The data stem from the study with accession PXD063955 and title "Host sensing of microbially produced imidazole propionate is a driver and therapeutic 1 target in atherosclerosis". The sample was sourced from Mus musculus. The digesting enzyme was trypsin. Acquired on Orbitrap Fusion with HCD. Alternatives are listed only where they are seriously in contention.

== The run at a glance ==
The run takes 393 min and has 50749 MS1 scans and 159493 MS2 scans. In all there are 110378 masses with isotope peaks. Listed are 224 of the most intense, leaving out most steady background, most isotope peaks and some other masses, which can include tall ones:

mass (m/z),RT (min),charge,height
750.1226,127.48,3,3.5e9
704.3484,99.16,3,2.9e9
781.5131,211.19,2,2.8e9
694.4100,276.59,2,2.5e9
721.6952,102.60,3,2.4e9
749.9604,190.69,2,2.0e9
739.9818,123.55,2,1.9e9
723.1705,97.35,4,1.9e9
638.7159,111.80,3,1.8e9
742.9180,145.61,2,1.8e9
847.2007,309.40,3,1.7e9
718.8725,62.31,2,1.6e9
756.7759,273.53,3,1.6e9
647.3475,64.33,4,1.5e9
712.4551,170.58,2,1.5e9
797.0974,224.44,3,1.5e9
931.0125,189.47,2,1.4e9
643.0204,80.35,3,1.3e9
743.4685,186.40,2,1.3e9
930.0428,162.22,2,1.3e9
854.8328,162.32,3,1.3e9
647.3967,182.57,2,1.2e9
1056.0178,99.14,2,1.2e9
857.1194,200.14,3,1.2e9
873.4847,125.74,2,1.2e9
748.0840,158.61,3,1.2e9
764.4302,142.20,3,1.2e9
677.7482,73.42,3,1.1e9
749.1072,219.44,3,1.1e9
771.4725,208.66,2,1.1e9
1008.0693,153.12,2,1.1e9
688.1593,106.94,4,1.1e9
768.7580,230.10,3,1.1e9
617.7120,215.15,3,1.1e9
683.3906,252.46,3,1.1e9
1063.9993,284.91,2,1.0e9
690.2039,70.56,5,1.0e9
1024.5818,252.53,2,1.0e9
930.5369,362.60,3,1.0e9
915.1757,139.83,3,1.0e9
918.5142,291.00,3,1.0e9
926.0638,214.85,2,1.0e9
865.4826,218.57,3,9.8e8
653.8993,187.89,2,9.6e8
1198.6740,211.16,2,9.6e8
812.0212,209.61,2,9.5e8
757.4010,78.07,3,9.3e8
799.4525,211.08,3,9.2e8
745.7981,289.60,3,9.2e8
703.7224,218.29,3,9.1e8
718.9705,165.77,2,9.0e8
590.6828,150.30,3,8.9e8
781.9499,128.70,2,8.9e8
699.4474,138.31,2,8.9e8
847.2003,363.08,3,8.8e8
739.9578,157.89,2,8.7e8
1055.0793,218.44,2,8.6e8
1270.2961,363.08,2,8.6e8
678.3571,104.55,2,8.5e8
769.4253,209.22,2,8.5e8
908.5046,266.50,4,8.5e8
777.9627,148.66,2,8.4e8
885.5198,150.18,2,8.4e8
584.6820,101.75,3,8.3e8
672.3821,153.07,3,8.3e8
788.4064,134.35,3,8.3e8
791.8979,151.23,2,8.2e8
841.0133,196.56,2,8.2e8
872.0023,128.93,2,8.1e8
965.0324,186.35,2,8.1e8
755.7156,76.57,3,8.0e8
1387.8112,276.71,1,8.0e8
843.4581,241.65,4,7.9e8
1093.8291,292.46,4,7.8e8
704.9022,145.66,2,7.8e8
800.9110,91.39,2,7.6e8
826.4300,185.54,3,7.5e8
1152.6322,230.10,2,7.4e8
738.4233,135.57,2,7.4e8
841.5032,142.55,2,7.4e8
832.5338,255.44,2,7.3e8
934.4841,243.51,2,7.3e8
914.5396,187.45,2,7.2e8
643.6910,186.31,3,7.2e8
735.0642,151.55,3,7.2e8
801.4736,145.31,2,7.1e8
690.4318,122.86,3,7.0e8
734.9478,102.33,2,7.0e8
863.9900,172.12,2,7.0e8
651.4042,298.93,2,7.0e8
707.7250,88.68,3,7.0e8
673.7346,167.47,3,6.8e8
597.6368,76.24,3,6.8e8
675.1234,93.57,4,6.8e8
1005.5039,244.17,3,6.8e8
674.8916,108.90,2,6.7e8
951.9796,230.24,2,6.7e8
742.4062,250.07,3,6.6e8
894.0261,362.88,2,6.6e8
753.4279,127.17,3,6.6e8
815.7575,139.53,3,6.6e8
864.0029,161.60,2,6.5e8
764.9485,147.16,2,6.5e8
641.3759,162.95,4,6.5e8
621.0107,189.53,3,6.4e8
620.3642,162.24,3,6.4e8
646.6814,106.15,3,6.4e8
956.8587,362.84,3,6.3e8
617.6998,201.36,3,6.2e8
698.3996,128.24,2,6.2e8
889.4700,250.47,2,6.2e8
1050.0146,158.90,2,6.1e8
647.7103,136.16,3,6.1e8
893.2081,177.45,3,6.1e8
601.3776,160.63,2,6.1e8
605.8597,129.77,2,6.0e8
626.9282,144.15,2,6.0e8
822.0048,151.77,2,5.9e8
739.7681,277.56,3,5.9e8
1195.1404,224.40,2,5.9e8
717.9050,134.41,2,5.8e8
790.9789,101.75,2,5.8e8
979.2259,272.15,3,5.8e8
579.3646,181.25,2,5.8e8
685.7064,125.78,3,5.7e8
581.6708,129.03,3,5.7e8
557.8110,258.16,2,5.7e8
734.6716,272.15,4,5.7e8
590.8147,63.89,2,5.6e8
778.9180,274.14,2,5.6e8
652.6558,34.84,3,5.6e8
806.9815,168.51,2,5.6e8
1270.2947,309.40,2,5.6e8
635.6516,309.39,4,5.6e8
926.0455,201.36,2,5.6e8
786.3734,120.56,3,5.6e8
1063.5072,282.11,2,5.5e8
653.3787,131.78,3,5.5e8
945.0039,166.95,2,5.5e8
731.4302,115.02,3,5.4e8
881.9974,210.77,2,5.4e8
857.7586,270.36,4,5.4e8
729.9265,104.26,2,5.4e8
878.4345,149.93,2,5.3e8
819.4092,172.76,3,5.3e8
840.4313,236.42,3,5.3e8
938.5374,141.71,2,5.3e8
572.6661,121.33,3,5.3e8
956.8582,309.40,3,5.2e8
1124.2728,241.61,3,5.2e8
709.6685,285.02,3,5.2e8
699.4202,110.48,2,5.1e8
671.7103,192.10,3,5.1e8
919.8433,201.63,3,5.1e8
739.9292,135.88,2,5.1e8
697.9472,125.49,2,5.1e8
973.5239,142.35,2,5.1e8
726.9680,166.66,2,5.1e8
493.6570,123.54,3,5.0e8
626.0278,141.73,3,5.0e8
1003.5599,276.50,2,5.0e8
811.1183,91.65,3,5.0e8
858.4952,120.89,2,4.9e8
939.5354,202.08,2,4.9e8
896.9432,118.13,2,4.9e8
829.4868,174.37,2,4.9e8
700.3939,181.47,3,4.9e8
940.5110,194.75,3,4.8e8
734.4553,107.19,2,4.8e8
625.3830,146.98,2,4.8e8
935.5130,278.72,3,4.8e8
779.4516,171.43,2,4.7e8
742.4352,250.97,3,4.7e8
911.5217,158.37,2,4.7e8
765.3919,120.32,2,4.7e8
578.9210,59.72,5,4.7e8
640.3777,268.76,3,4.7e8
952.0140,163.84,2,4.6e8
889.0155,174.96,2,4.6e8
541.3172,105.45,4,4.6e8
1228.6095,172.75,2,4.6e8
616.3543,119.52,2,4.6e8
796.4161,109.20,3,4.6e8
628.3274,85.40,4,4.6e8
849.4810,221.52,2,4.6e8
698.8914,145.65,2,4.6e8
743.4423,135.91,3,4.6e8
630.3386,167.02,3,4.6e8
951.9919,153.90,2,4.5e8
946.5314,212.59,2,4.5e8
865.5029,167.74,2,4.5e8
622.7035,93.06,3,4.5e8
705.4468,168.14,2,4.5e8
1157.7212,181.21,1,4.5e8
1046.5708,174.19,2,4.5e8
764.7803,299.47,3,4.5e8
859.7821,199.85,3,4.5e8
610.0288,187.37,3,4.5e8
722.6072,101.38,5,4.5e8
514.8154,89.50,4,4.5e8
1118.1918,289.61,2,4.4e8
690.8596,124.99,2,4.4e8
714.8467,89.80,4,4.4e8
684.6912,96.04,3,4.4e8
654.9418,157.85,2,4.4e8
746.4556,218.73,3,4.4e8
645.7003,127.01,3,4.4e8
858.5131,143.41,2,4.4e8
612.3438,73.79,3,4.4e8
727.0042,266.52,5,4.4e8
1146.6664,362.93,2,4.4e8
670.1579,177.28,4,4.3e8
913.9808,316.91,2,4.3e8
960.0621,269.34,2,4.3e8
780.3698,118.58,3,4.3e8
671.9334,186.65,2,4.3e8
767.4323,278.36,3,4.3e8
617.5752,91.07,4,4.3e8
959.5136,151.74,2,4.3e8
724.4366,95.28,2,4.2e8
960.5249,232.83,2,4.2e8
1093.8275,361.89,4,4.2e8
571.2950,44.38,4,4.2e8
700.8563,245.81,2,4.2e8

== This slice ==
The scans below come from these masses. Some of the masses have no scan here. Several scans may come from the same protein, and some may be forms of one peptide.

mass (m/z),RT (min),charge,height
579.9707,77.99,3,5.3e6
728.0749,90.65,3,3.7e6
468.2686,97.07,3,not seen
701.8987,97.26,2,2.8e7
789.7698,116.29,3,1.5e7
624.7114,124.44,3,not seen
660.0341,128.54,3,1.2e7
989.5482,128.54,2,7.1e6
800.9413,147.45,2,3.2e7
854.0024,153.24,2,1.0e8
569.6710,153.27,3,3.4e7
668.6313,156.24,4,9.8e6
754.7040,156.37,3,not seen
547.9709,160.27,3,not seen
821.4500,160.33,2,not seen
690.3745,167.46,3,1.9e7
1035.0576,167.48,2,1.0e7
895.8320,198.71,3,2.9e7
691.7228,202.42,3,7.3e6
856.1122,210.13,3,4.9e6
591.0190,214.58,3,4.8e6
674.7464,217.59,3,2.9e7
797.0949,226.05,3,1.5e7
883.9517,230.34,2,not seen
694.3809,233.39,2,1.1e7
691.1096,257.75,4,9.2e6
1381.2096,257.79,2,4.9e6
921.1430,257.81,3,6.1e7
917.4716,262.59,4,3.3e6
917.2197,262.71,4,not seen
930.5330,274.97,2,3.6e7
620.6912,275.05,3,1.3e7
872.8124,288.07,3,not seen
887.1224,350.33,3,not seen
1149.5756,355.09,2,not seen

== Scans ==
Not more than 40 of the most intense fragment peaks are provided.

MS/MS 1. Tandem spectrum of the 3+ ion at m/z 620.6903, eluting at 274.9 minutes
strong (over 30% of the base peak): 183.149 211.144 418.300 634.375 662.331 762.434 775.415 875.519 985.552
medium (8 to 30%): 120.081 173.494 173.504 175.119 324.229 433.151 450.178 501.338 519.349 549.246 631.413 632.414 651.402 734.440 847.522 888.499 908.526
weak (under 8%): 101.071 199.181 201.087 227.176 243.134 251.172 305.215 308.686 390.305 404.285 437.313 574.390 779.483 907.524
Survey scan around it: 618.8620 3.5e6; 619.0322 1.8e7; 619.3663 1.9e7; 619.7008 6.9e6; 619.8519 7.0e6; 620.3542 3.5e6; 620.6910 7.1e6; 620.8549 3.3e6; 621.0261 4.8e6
Leading candidate: [TMTpro]-LTDQLPLIIVC[Carbamidomethyl]DR
Confidence in the match: 0.99
Runners-up: n/a
Peak assignments: b4 at 762.434, y8 at 985.552, y6 at 775.415, b3 at 634.375, y5 at 662.331, internal LP at 211.144, internal LP-CO at 183.149, b5 at 875.519, b1 at 418.300, y4 at 549.246, y7 at 888.499, y1 at 175.119, internal LPL at 324.229, b2 at 519.349, a4 at 734.440, y3 at 450.178, y3-NH3 at 433.151, a5 at 847.522, b2-H2O at 501.338, internal LPLI at 437.313, intact tag at 305.215, a1 at 390.305, internal LI-CO at 199.181, immonium Q at 101.071, internal LI at 227.176

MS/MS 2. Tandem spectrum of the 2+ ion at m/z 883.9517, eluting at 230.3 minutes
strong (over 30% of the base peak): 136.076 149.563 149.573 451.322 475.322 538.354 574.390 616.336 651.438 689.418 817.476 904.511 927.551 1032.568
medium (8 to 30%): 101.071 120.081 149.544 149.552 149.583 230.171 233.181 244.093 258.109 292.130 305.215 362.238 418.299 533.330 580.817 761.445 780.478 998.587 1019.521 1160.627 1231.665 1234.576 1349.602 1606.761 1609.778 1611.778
Leading candidate: [TMTpro]-IDEVEEMLTNNR
Confidence in the match: 0.90
Runners-up: n/a
Peak assignments: intact tag at 305.215, y10 at 1234.576, y11 at 1349.602, b2 at 533.330, b4 at 761.445, b1 at 418.299, b6 at 1019.521
Apparently also in the isolation window: [TMTpro]-GIVDQSQQAYQEAFEISK[TMTpro], 3+, precursor 883.80. Ions: y1 at 451.322, b2 at 475.322, y2 at 538.354, b3 at 574.390, y3 at 651.438, b4 at 689.418, y4 at 780.478, b5 at 817.476, b6 at 904.511, y5 at 927.551, y6 at 998.587, b7 at 1032.568, b8 at 1160.627, b9 at 1231.665

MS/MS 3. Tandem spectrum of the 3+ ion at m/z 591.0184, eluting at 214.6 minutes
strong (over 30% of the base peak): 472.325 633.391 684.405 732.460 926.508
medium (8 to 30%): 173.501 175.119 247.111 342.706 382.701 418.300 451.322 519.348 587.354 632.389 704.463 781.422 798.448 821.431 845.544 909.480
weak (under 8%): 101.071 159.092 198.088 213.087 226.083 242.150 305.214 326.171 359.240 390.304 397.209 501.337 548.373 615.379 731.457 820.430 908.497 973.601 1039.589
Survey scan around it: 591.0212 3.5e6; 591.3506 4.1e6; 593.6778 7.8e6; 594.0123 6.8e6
Leading candidate: [TMTpro]-ITNVLQNPDLALR
Confidence in the match: 0.99
Runners-up: n/a
Peak assignments: b3 at 633.391, b4 at 732.460, y6 at 684.405, y8 at 926.508, y4 at 472.325, y7 at 798.448, b1 at 418.300, y8-NH3 at 909.480, a4 at 704.463, y1 at 175.119, b5 at 845.544, b2 at 519.348, y6++ at 342.706, y5 at 587.354, y7-NH3 at 781.422, b2-H2O at 501.337, y9 at 1039.589, y3 at 359.240, internal PD at 213.087, immonium Q at 101.071, b3-H2O at 615.379, internal PDL at 326.171, internal PDLA at 397.209, internal LQ at 242.150, y8-H2O at 908.497, a1 at 390.304, intact tag at 305.214, b6 at 973.601

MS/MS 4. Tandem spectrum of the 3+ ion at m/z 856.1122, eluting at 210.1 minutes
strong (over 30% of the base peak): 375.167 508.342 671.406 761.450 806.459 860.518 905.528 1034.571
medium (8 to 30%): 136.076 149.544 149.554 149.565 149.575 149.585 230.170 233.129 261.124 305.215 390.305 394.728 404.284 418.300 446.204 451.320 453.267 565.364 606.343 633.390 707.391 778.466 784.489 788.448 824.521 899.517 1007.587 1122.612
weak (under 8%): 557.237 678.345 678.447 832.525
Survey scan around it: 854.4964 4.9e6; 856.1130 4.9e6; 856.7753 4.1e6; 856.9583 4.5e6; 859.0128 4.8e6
Leading candidate: [TMTpro]-ISQQVFDGNNMEDIYGK[TMTpro]
Confidence in the match: 0.99
Runners-up: n/a
Peak assignments: y3 at 671.406, y2 at 508.342, b4 at 761.450, b5 at 860.518, y1 at 451.320, b1 at 418.300, immonium Y at 136.076, b7 at 1122.612, b3 at 633.390, b6 at 1007.587, y5 at 899.517, intact tag at 305.215, y4 at 784.489, a1 at 390.305, a5 at 832.525

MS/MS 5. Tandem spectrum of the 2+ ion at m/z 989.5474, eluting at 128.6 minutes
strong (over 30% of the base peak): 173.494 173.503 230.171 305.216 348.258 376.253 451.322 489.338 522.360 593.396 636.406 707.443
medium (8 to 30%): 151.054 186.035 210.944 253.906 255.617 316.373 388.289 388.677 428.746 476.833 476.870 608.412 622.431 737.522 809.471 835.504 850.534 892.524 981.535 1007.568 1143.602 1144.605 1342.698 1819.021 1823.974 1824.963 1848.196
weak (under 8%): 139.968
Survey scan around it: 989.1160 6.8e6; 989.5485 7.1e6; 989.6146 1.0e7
Leading candidate: [TMTpro]-ALFAQGNYSEAAK[TMTpro]
Confidence in the match: 0.99
Runners-up: n/a
Peak assignments: y1 at 451.322, b1 at 376.253, b2 at 489.338, b3 at 636.406, y2 at 522.360, intact tag at 305.216, b4 at 707.443, y3 at 593.396, a1 at 348.258, y8 isotope at 1144.605, y5 at 809.471, y8 at 1143.602, b5 at 835.504, a3 at 608.412, b6 at 892.524, y10 at 1342.698

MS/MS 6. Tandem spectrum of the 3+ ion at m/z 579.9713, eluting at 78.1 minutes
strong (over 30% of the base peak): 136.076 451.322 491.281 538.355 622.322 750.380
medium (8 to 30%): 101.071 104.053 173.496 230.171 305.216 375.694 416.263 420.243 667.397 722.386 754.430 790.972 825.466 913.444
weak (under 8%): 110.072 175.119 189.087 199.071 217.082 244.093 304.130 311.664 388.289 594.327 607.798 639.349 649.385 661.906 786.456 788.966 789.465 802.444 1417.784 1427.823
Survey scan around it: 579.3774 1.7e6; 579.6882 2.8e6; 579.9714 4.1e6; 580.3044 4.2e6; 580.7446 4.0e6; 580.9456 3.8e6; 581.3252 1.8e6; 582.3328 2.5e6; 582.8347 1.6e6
Leading candidate: [TMTpro]-DAMQYASESK[TMTpro]
Confidence in the match: 0.99
Runners-up: n/a
Peak assignments: b4 at 750.380, immonium Y at 136.076, b3 at 622.322, b2 at 491.281, y2 at 538.355, y1 at 451.322, y4 at 754.430, immonium M at 104.053, b1 at 420.243, b5 at 913.444, immonium Q at 101.071, a4 at 722.386, y3 at 667.397, intact tag at 305.216, y5 at 825.466, a3 at 594.327, internal SE-CO at 189.087, internal SE-H2O at 199.071, y3-H2O at 649.385, internal SE at 217.082

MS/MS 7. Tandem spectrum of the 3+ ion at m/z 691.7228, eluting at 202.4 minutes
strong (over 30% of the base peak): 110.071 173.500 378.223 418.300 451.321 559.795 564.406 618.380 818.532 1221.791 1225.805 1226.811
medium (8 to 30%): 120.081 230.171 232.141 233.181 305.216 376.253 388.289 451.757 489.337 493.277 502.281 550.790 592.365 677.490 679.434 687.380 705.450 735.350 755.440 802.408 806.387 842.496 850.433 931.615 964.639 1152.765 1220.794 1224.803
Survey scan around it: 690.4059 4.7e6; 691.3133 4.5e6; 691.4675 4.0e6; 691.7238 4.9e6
Leading candidate: [TMTpro]-ALEHFTDLYDIK[TMTpro]
Confidence in the match: 0.99
Runners-up: n/a
Peak assignments: y1 at 451.321, b7++ at 559.795, b4++ at 378.223, b3 at 618.380, y2 at 564.406, immonium H at 110.071, y3 at 679.434, y4 at 842.496, immonium F at 120.081, b7-H2O++ at 550.790, intact tag at 305.216, b5++ at 451.757, b2 at 489.337, b1 at 376.253, b6++ at 502.281, b4 at 755.440, b6-H2O++ at 493.277

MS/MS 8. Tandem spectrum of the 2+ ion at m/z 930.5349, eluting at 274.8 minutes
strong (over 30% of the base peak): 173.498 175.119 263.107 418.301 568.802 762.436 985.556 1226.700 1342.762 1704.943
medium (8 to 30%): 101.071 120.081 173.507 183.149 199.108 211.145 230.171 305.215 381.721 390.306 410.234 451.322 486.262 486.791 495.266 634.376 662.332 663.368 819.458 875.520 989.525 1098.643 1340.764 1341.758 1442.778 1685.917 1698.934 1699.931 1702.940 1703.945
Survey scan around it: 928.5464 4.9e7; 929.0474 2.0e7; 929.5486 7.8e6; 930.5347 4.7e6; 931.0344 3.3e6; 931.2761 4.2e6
The same neutral mass as scan 1, in a different charge state and at about the same time. The peaks in common include that scan's b1, b3, b4, b5, y1, y5 and y8.
Leading candidate: [TMTpro]-LTDQLPLIIVC[Carbamidomethyl]DR
Confidence in the match: 0.99
Runners-up: n/a
Peak assignments: b4 at 762.436, y8 at 985.556, y10 at 1226.700, y1 at 175.119, b1 at 418.301, b3 at 634.376, b5 at 875.520, y12 at 1442.778, intact tag at 305.215, immonium Q at 101.071, a1 at 390.306, y5 at 662.332, y9 at 1098.643

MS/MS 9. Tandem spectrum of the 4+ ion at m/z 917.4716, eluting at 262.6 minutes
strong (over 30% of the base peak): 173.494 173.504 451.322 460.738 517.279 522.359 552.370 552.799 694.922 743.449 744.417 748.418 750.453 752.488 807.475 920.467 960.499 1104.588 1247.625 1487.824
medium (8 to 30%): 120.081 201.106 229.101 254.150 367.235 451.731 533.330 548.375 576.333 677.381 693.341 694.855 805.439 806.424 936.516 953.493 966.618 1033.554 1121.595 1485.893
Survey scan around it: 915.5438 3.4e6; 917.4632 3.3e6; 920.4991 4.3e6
Leading candidate: [TMTpro]-AEATQDLASGASASSADPMIPGVLGGAEGPMAK[TMTpro] at M+1
Confidence in the match: 0.90
Runners-up: n/a
Peak assignments: y1 at 451.322, b6 at 920.467, b8 at 1104.588, y5 at 807.475, y13++ at 744.417, y4 at 750.453, y13 at 1487.824, y2 at 522.359, b7 at 1033.554, b3 at 576.333, b4 at 677.381, y9 at 1121.595, internal IPGV at 367.235, y6 at 936.516, internal PGV at 254.150, b5 at 805.439

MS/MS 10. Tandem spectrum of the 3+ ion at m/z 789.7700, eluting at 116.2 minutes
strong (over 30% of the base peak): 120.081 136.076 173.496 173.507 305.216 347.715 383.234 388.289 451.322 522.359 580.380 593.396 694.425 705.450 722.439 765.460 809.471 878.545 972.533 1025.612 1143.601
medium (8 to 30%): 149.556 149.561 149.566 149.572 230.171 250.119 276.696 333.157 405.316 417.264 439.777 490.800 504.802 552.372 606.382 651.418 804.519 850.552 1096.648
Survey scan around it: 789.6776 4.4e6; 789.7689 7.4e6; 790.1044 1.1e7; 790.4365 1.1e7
Relative to scan 5, this peptide measures about 389.21 Da heavier. Recurring here: that scan's y1, y2, y3, y5 and y8. Shifted by that mass: scan 5's b1 to 765.460 (b4 here), b2 to 878.545 (b5 here), b3 to 1025.612 (b6 here), b4 to 1096.648 (b7 here).
Leading candidate: K[TMTpro]FNALFAQGNYSEAAK[TMTpro]
Confidence in the match: 0.98
Runners-up: n/a
Peak assignments: y2 at 522.359, y3 at 593.396, y1 at 451.322, y5 at 809.471, b5 at 878.545, b2 at 580.380, b4 at 765.460, immonium F at 120.081, b4++ at 383.234, y4 at 722.439, y8 at 1143.601, intact tag at 305.216, b6 at 1025.612, b3++ at 347.715, immonium Y at 136.076, y6 at 972.533, b3 at 694.425, a5 at 850.552, b5++ at 439.777, a1 at 405.316, internal FNA at 333.157, b6-NH3++ at 504.802, b7 at 1096.648

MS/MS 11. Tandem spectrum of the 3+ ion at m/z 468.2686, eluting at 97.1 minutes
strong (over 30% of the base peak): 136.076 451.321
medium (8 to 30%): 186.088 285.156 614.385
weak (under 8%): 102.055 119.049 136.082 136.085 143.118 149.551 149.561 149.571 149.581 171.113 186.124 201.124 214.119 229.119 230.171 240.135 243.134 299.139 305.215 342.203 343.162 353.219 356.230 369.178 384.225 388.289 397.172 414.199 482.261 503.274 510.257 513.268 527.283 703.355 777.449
Leading candidate: VANVELYYK[TMTpro]
Confidence in the match: 0.99
Runners-up: n/a
Peak assignments: immonium Y at 136.076, y1 at 451.321, y2 at 614.385, b3 at 285.156, internal AN at 186.088, internal NV-CO at 186.124, internal NV at 214.119, intact tag at 305.215, internal VE at 229.119, internal NVE at 343.162, internal ANVE at 414.199, b2 at 171.113, a4 at 356.230, b4 at 384.225, a2 at 143.118, internal EL at 243.134, internal VEL at 342.203, y3 at 777.449, b5 at 513.268, immonium E at 102.055, internal VE-CO at 201.124

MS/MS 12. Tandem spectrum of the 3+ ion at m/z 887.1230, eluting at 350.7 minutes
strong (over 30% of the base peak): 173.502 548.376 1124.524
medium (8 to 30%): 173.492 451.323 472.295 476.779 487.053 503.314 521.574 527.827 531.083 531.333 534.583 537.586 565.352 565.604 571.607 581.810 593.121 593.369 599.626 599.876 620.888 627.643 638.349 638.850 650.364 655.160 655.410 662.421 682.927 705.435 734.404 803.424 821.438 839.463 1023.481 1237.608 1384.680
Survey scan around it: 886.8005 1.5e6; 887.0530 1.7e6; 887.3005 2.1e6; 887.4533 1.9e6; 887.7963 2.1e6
Leading candidate: [TMTpro]-SVNESLNNLFITEEDYQALR
Confidence in the match: 0.90
Runners-up: n/a
Peak assignments: y9 at 1124.524, y10 at 1237.608, b4 at 734.404, b5 at 821.438, y11 at 1384.680, y5 at 650.364, y8 at 1023.481, b5-H2O at 803.424

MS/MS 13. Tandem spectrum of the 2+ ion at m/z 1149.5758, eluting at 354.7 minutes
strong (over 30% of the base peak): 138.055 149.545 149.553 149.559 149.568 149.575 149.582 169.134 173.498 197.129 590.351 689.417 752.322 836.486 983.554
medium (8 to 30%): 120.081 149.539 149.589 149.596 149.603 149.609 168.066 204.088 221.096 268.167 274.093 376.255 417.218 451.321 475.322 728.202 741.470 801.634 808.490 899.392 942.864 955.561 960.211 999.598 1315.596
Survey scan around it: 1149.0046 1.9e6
Leading candidate: [TMTpro]-AVDVFFPPEAQNDFPVAM
Confidence in the match: 0.90
Runners-up: n/a
Peak assignments: b5 at 836.486, b6 at 983.554, b4 at 689.417, b3 at 590.351, internal PVA at 268.167, a6 at 955.561, y4 at 417.218, a5 at 808.490, b2 at 475.322, y2 at 221.096, y12 at 1315.596, b1 at 376.255, immonium F at 120.081

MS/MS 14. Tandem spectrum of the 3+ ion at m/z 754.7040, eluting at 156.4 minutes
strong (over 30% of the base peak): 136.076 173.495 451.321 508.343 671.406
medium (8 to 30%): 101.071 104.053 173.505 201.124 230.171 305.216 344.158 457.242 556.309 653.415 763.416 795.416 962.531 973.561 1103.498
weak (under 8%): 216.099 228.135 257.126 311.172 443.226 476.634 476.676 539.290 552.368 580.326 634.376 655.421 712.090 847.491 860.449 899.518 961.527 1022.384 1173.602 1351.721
Compared with scan 4, this peptide measures about 304.22 Da lighter. Recurring here: scan 4's y1, y2, y3 and y5.
Leading candidate: ISQQVFDGNNMEDIYGK[TMTpro]
Confidence in the match: 0.99
Runners-up: n/a
Peak assignments: y2 at 508.343, y3 at 671.406, y1 at 451.321, immonium Y at 136.076, b5 at 556.309, immonium Q at 101.071, internal SQQ at 344.158, intact tag at 305.216, b2 at 201.124, b4 at 457.242, immonium M at 104.053, y5 at 899.518, internal SQQV at 443.226, b3-H2O at 311.172, internal SQ at 216.099, internal QQ at 257.126, internal QV at 228.135

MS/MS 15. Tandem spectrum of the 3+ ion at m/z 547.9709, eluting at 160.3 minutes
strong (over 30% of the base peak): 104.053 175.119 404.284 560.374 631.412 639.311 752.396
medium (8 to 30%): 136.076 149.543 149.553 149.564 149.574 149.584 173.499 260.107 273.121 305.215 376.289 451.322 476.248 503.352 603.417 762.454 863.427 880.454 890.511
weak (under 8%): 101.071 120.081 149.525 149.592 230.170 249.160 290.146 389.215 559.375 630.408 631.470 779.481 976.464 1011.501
Leading candidate: [TMTpro]-VVGAMQLYSVDR
Confidence in the match: 0.99
Runners-up: n/a
Peak assignments: b4 at 631.412, y5 at 639.311, b3 at 560.374, y6 at 752.396, y1 at 175.119, immonium M at 104.053, b1 at 404.284, y4 at 476.248, b5 at 762.454, immonium Y at 136.076, y7 at 880.454, b6 at 890.511, b2 at 503.352, a4 at 603.417, y7-NH3 at 863.427, intact tag at 305.215, a1 at 376.289, y2-NH3 at 273.121, internal MQ at 260.107, immonium Q at 101.071, y3 at 389.215, y2 at 290.146, y8 at 1011.501

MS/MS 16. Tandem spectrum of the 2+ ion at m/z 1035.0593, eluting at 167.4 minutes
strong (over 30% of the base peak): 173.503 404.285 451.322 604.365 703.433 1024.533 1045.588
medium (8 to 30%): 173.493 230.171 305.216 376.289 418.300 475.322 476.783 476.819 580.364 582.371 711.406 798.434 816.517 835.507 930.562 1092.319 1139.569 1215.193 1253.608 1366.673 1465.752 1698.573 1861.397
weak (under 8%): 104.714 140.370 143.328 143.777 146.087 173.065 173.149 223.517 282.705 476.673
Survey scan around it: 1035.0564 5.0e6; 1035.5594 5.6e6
Leading candidate: [TMTpro]-VAEVLNDPESMEK[TMTpro]
Confidence in the match: 0.99
Runners-up: n/a
Peak assignments: y6 at 1024.533, b7 at 1045.588, b3 at 604.365, b1 at 404.285, b4 at 703.433, y1 at 451.322, intact tag at 305.216, a1 at 376.289, y8 at 1253.608, y2 at 580.364, b2 at 475.322, b5 at 816.517, y4 at 798.434, y7 at 1139.569, b6 at 930.562, y3 at 711.406, y10 at 1465.752

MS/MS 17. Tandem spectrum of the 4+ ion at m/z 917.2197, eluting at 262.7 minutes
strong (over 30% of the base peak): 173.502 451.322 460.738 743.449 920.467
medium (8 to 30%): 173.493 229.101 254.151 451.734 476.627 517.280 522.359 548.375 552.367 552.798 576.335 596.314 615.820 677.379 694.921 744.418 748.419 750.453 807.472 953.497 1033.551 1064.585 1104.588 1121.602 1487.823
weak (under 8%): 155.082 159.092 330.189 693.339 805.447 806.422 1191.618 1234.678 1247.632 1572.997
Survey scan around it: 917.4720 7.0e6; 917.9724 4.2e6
Leading candidate: [TMTpro]-AEATQDLASGASASSADPMIPGVLGGAEGPMAK[TMTpro]
Confidence in the match: 0.90
Runners-up: n/a
Peak assignments: y1 at 451.322, b6 at 920.467, y5 at 807.472, y9-NH3++ at 552.798, y13++ at 744.418, y13 at 1487.823, y4 at 750.453, b8 at 1104.588, b7 at 1033.551, internal PGV at 254.151, y2 at 522.359, internal PM at 229.101, y9 at 1121.602, b4 at 677.379, b3 at 576.335, y8 at 1064.585, b9 at 1191.618, internal PG at 155.082, y10 at 1234.678, b5 at 805.447

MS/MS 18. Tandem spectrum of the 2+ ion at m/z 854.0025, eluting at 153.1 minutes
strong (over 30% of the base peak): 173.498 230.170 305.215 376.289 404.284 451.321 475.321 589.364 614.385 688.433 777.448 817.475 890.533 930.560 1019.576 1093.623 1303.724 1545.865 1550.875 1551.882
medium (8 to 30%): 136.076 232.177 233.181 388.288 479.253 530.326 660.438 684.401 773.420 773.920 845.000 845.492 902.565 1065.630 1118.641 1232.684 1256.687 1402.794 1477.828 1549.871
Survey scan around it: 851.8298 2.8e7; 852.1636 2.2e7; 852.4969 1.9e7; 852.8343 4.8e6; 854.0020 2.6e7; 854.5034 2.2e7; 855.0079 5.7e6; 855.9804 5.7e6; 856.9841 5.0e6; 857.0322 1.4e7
Relative to scan 11, the neutral mass is about 304.21 Da heavier. The peaks in common include scan 11's y1, y2 and y3. Shifted by that mass: scan 11's b2 to 475.321, b3 to 589.364, b4 to 688.433, b5 to 817.475.
Leading candidate: [TMTpro]-VANVELYYK[TMTpro]
Confidence in the match: 0.99
Runners-up: n/a
Peak assignments: b5 at 817.475, b6 at 930.560, b1 at 404.284, y2 at 614.385, y1 at 451.321, y3 at 777.448, b7 at 1093.623, b3 at 589.364, b4 at 688.433, intact tag at 305.215, y4 at 890.533, a1 at 376.289, y5 at 1019.576, y8 at 1303.724, b2 at 475.321, a4 at 660.438, b8 at 1256.687, y7 at 1232.684, y6 at 1118.641, p-NH3++ at 845.492, a7 at 1065.630, p-H2O++ at 845.000, a6 at 902.565, immonium Y at 136.076

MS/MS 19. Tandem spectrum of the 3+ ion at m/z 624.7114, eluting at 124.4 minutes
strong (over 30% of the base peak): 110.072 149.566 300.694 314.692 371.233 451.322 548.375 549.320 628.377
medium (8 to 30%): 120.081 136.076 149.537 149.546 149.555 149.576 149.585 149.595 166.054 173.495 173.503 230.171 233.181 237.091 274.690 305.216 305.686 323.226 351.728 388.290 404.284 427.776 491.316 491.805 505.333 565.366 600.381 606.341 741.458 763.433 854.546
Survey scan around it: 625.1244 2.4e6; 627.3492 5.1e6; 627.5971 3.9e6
Leading candidate: [TMTpro]-VSHLLQDNLPK[TMTpro]
Confidence in the match: 0.99
Runners-up: n/a
Peak assignments: y2 at 548.375, b3++ at 314.692, y1 at 451.322, b3 at 628.377, b4++ at 371.233, b7++ at 549.320, immonium H at 110.072, intact tag at 305.216, b1 at 404.284, b8++ at 606.341, b5++ at 427.776, b4 at 741.458, b2 at 491.316, b3-H2O++ at 305.686, b5 at 854.546, b6++ at 491.805, y2++ at 274.690, a3 at 600.381

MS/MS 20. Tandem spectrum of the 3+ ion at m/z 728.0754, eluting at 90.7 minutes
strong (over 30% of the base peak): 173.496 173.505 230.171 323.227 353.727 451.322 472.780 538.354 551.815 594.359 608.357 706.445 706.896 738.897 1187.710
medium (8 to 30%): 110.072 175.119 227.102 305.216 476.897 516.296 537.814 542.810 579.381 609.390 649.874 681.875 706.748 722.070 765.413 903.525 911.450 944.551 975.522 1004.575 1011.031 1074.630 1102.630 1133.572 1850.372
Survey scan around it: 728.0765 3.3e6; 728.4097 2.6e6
Leading candidate: [TMTpro]-RPISADSAIM[Oxidation]NPASK[TMTpro]
Confidence in the match: 0.99
Runners-up: n/a
Peak assignments: y4 at 706.445, y1 at 451.322, b8++ at 551.815, y2 at 538.354, b6++ at 472.780, b9++ at 608.357, y4++ at 353.727, b11++ at 738.897, b10++ at 681.875, y3 at 609.390, b6 at 944.551, intact tag at 305.216, b8 at 1102.630, b7++ at 516.296, a8 at 1074.630, p-H2O+++ at 722.070, y6-CH4SO at 903.525, p-CH4SO+++ at 706.748, b8-H2O++ at 542.810

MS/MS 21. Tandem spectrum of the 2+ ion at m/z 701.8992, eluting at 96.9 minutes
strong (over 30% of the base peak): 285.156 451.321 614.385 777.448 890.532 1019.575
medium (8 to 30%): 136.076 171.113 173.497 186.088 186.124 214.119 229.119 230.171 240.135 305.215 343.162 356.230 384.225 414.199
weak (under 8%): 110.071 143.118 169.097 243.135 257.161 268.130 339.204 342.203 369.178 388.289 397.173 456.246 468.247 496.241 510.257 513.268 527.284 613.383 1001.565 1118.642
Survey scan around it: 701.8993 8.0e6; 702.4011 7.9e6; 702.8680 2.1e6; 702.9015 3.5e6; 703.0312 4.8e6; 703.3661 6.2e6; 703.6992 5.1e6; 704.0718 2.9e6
Same neutral mass as scan 11, at another charge and at about the same time. Shared peaks include that scan's b2, b3, b4, b5, y1, y2 and y3.
Leading candidate: VANVELYYK[TMTpro]
Confidence in the match: 0.99
Runners-up: n/a
Peak assignments: y2 at 614.385, y3 at 777.448, b3 at 285.156, y1 at 451.321, y4 at 890.532, y5 at 1019.575, b2 at 171.113, internal NV-CO at 186.124, internal NV at 214.119, internal NVE at 343.162, a4 at 356.230, internal AN at 186.088, internal ANVE at 414.199, b4 at 384.225, internal VE at 229.119, intact tag at 305.215, immonium Y at 136.076, y5-H2O at 1001.565, internal EL at 243.135, b5 at 513.268, a2 at 143.118, y6 at 1118.642, internal VEL at 342.203, b5-NH3 at 496.241, internal NVEL at 456.246, a3 at 257.161, b3-NH3 at 268.130

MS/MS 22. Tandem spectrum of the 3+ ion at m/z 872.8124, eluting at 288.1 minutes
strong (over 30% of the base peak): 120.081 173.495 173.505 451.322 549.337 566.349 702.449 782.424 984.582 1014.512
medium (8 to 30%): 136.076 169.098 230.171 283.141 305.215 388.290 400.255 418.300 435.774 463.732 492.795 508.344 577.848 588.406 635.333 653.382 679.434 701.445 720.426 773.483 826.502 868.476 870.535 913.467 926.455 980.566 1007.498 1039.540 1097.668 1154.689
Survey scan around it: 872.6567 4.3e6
Leading candidate: [TMTpro]-LGINPANIGFSTLTMESDK[TMTpro]
Confidence in the match: 0.99
Runners-up: n/a
Peak assignments: b4 at 702.449, y1 at 451.322, y2 at 566.349, b7 at 984.582, y6 at 1014.512, immonium F at 120.081, y4 at 782.424, y3 at 653.382, y5 at 913.467, intact tag at 305.215, b1 at 418.300, b3 at 588.406, internal NPA at 283.141, b8 at 1097.668, b6 at 870.535, b9 at 1154.689, internal PA at 169.098

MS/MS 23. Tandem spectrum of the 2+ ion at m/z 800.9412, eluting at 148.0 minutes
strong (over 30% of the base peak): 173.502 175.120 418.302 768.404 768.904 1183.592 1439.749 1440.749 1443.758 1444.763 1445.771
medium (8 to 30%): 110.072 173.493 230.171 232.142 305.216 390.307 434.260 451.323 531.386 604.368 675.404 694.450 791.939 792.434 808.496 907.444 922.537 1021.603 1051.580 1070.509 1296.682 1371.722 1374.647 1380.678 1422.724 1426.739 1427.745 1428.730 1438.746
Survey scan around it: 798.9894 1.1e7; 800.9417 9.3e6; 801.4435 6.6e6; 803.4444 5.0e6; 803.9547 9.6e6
Leading candidate: [TMTpro]-LLYNNVSNFGR
Confidence in the match: 0.99
Runners-up: n/a
Peak assignments: y10 at 1183.592, b1 at 418.302, y1 at 175.120, y2 at 232.142, y9 at 1070.509, b2 at 531.386, intact tag at 305.216, a1 at 390.307, p-NH3++ at 792.434, b5 at 922.537, y8 at 907.444, b4 at 808.496, b6 at 1021.603, b3 at 694.450, p-H2O++ at 791.939

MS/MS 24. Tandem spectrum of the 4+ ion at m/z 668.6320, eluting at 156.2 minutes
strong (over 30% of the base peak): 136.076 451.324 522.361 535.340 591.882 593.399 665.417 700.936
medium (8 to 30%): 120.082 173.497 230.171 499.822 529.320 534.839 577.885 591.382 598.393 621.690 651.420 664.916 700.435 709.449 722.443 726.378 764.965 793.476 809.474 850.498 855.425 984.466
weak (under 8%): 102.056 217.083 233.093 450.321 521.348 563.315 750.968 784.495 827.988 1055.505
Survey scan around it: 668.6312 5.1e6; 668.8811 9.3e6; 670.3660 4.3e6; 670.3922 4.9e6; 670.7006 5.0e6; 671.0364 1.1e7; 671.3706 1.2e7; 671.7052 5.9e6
Compared with scan 10, this peptide measures about 304.21 Da heavier. The peaks in common include scan 10's y1, y2, y3, y4 and y5. Shifted by that mass, divided by the ion's charge: that scan's b3++ to 499.822, b4++ to 535.340, b5++ to 591.882.
Leading candidate: [TMTpro]-K[TMTpro]FNALFAQGNYSEAAK[TMTpro]
Confidence in the match: 0.99
Runners-up: n/a
Peak assignments: b5++ at 591.882, b6++ at 665.417, b4++ at 535.340, y1 at 451.324, b7++ at 700.936, immonium Y at 136.076, y2 at 522.361, y3 at 593.399, b10++ at 850.498, b8++ at 764.965, y5 at 809.474, b9++ at 793.476, immonium F at 120.082, b3++ at 499.822, y4 at 722.443, internal SE at 217.083, immonium E at 102.056

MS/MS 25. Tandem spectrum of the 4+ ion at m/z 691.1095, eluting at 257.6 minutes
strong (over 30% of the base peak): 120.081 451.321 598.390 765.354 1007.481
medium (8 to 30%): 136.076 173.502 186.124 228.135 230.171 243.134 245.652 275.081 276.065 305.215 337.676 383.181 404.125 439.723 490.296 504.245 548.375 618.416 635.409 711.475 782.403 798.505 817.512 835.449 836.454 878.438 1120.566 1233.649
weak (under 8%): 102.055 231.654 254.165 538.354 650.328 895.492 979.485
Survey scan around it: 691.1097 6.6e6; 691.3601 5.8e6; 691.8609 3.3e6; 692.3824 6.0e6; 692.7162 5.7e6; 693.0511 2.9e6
Leading candidate: [TMTpro]-GQC[Carbamidomethyl]DLELINVC[Carbamidomethyl]NENSLFK[TMTpro]
Confidence in the match: 0.99
Runners-up: n/a
Peak assignments: y2 at 598.390, b4 at 765.354, y1 at 451.321, b6 at 1007.481, immonium F at 120.081, b7 at 1120.566, b2 at 490.296, b5 at 878.438, y3 at 711.475, y4 at 798.505, intact tag at 305.215, b8 at 1233.649, internal LE at 243.134, internal QC[Carbamidomethyl]D at 404.125, internal IN at 228.135, internal C[Carbamidomethyl]N at 275.081, internal C[Carbamidomethyl]D at 276.065, immonium E at 102.055, b3 at 650.328, a6 at 979.485

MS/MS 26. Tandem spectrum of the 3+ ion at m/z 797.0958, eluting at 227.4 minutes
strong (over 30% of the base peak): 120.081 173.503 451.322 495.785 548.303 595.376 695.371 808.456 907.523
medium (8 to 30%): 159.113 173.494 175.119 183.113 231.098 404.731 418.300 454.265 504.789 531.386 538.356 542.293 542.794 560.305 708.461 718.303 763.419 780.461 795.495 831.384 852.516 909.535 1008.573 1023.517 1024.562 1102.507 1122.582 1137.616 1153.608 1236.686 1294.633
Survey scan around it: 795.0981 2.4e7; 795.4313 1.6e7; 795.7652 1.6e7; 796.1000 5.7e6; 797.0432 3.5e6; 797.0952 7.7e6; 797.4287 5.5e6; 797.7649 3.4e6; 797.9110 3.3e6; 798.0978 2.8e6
Leading candidate: none found

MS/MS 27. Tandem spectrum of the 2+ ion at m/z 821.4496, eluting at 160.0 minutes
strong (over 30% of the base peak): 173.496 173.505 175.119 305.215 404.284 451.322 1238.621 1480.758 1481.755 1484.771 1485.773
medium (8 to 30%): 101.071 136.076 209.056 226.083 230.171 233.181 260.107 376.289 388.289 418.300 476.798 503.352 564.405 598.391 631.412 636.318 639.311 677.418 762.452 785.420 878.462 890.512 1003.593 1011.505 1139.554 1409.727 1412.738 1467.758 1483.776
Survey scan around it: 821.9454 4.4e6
Same neutral mass as scan 15, in a different charge state and at about the same time. Recurring here: scan 15's b1, b2, b4, b5, b6, y1 and y5.
Leading candidate: [TMTpro]-VVGAMQLYSVDR
Confidence in the match: 0.99
Runners-up: n/a
Peak assignments: y1 at 175.119, b1 at 404.284, y11 at 1238.621, intact tag at 305.215, y10 at 1139.554, immonium Y at 136.076, b4 at 631.412, a1 at 376.289, b6 at 890.512, b7 at 1003.593, b2 at 503.352, immonium Q at 101.071, b5 at 762.452, y5 at 639.311, internal GAM at 260.107

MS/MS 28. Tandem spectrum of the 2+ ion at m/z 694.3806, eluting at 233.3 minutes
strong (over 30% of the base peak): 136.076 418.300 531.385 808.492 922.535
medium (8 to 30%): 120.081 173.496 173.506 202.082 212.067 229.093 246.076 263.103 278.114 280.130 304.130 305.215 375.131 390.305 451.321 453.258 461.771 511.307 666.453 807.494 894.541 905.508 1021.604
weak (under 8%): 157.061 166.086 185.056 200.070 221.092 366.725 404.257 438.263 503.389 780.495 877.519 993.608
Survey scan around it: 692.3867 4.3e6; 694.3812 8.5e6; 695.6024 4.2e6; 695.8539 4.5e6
Against scan 23, the neutral mass is about 213.12 Da lighter. The peaks in common include scan 23's b1, b2, b4, b5 and b6.
Leading candidate: [TMTpro]-LLYNNVSNF
Confidence in the match: 0.99
Runners-up: n/a
Peak assignments: b2 at 531.385, b5 at 922.535, b1 at 418.300, b4 at 808.492, immonium Y at 136.076, immonium F at 120.081, internal SN at 202.082, a5 at 894.541, a1 at 390.305, b5-NH3 at 905.508, b6 at 1021.604, internal YN at 278.114, internal NN at 229.093, intact tag at 305.215, y2 at 280.130, y2-NH3 at 263.103, a3 at 666.453, y1 at 166.086, a6 at 993.608, a4 at 780.495, a2 at 503.389

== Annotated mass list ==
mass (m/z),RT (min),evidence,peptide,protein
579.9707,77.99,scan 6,[TMTpro]-DAMQYASESK[TMTpro],Cltc
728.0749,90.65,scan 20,[TMTpro]-RPISADSAIM[Oxidation]NPASK[TMTpro],Cltc
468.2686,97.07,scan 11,VANVELYYK[TMTpro],Cltc
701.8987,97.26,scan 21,VANVELYYK[TMTpro],Cltc
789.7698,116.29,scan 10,K[TMTpro]FNALFAQGNYSEAAK[TMTpro],Cltc
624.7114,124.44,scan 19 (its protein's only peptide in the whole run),[TMTpro]-VSHLLQDNLPK[TMTpro],Alas1 (rests on one peptide)
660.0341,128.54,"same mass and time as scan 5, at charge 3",[TMTpro]-ALFAQGNYSEAAK[TMTpro],Cltc
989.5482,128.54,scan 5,[TMTpro]-ALFAQGNYSEAAK[TMTpro],Cltc
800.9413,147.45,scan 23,[TMTpro]-LLYNNVSNFGR,Cltc
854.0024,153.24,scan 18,[TMTpro]-VANVELYYK[TMTpro],Cltc
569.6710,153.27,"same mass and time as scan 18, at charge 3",[TMTpro]-VANVELYYK[TMTpro],Cltc
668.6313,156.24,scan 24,[TMTpro]-K[TMTpro]FNALFAQGNYSEAAK[TMTpro],Cltc
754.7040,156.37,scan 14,ISQQVFDGNNMEDIYGK[TMTpro],Mpi
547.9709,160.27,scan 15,[TMTpro]-VVGAMQLYSVDR,Cltc
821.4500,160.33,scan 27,[TMTpro]-VVGAMQLYSVDR,Cltc
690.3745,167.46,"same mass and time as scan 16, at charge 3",[TMTpro]-VAEVLNDPESMEK[TMTpro],Klc1
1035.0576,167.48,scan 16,[TMTpro]-VAEVLNDPESMEK[TMTpro],Klc1
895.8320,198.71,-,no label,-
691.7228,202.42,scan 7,[TMTpro]-ALEHFTDLYDIK[TMTpro],Cltc
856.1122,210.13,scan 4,[TMTpro]-ISQQVFDGNNMEDIYGK[TMTpro],Mpi
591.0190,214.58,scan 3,[TMTpro]-ITNVLQNPDLALR,Cltc
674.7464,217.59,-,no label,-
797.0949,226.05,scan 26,no label,-
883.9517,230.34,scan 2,[TMTpro]-IDEVEEMLTNNR,Ndufs2
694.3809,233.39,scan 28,[TMTpro]-LLYNNVSNF,Cltc
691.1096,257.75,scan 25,[TMTpro]-GQC[Carbamidomethyl]DLELINVC[Carbamidomethyl]NENSLFK[TMTpro],Cltc
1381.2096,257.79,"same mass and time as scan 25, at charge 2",[TMTpro]-GQC[Carbamidomethyl]DLELINVC[Carbamidomethyl]NENSLFK[TMTpro],Cltc
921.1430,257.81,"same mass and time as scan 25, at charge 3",[TMTpro]-GQC[Carbamidomethyl]DLELINVC[Carbamidomethyl]NENSLFK[TMTpro],Cltc
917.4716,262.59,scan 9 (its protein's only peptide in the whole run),[TMTpro]-AEATQDLASGASASSADPMIPGVLGGAEGPMAK[TMTpro] at M+1,Ube2s (rests on one peptide)
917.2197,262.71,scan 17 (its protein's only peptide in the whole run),[TMTpro]-AEATQDLASGASASSADPMIPGVLGGAEGPMAK[TMTpro],Ube2s (rests on one peptide)
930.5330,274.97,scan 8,[TMTpro]-LTDQLPLIIVC[Carbamidomethyl]DR,Cltc
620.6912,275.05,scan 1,[TMTpro]-LTDQLPLIIVC[Carbamidomethyl]DR,Cltc
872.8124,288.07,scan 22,[TMTpro]-LGINPANIGFSTLTMESDK[TMTpro],Cltc
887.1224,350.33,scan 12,[TMTpro]-SVNESLNNLFITEEDYQALR,Cltc
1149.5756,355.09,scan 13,[TMTpro]-AVDVFFPPEAQNDFPVAM,Cltc

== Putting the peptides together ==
- Scans 1, 3, 5, 6, 7, 8, 10, 11, 12, 13, 15, 18, 20, 21, 22, 23, 24, 25, 27 and 28: 15 peptides of Clathrin heavy chain 1 (Cltc, Q68FD5). These scans cover residues 18-36, 64-78, 177-188, 247-264, 338-350, 367-382, 626-637, 768-780, 924-941, 1216-1226, 1398-1406, 1462-1481 and 1536-1545 of its 1675 residues.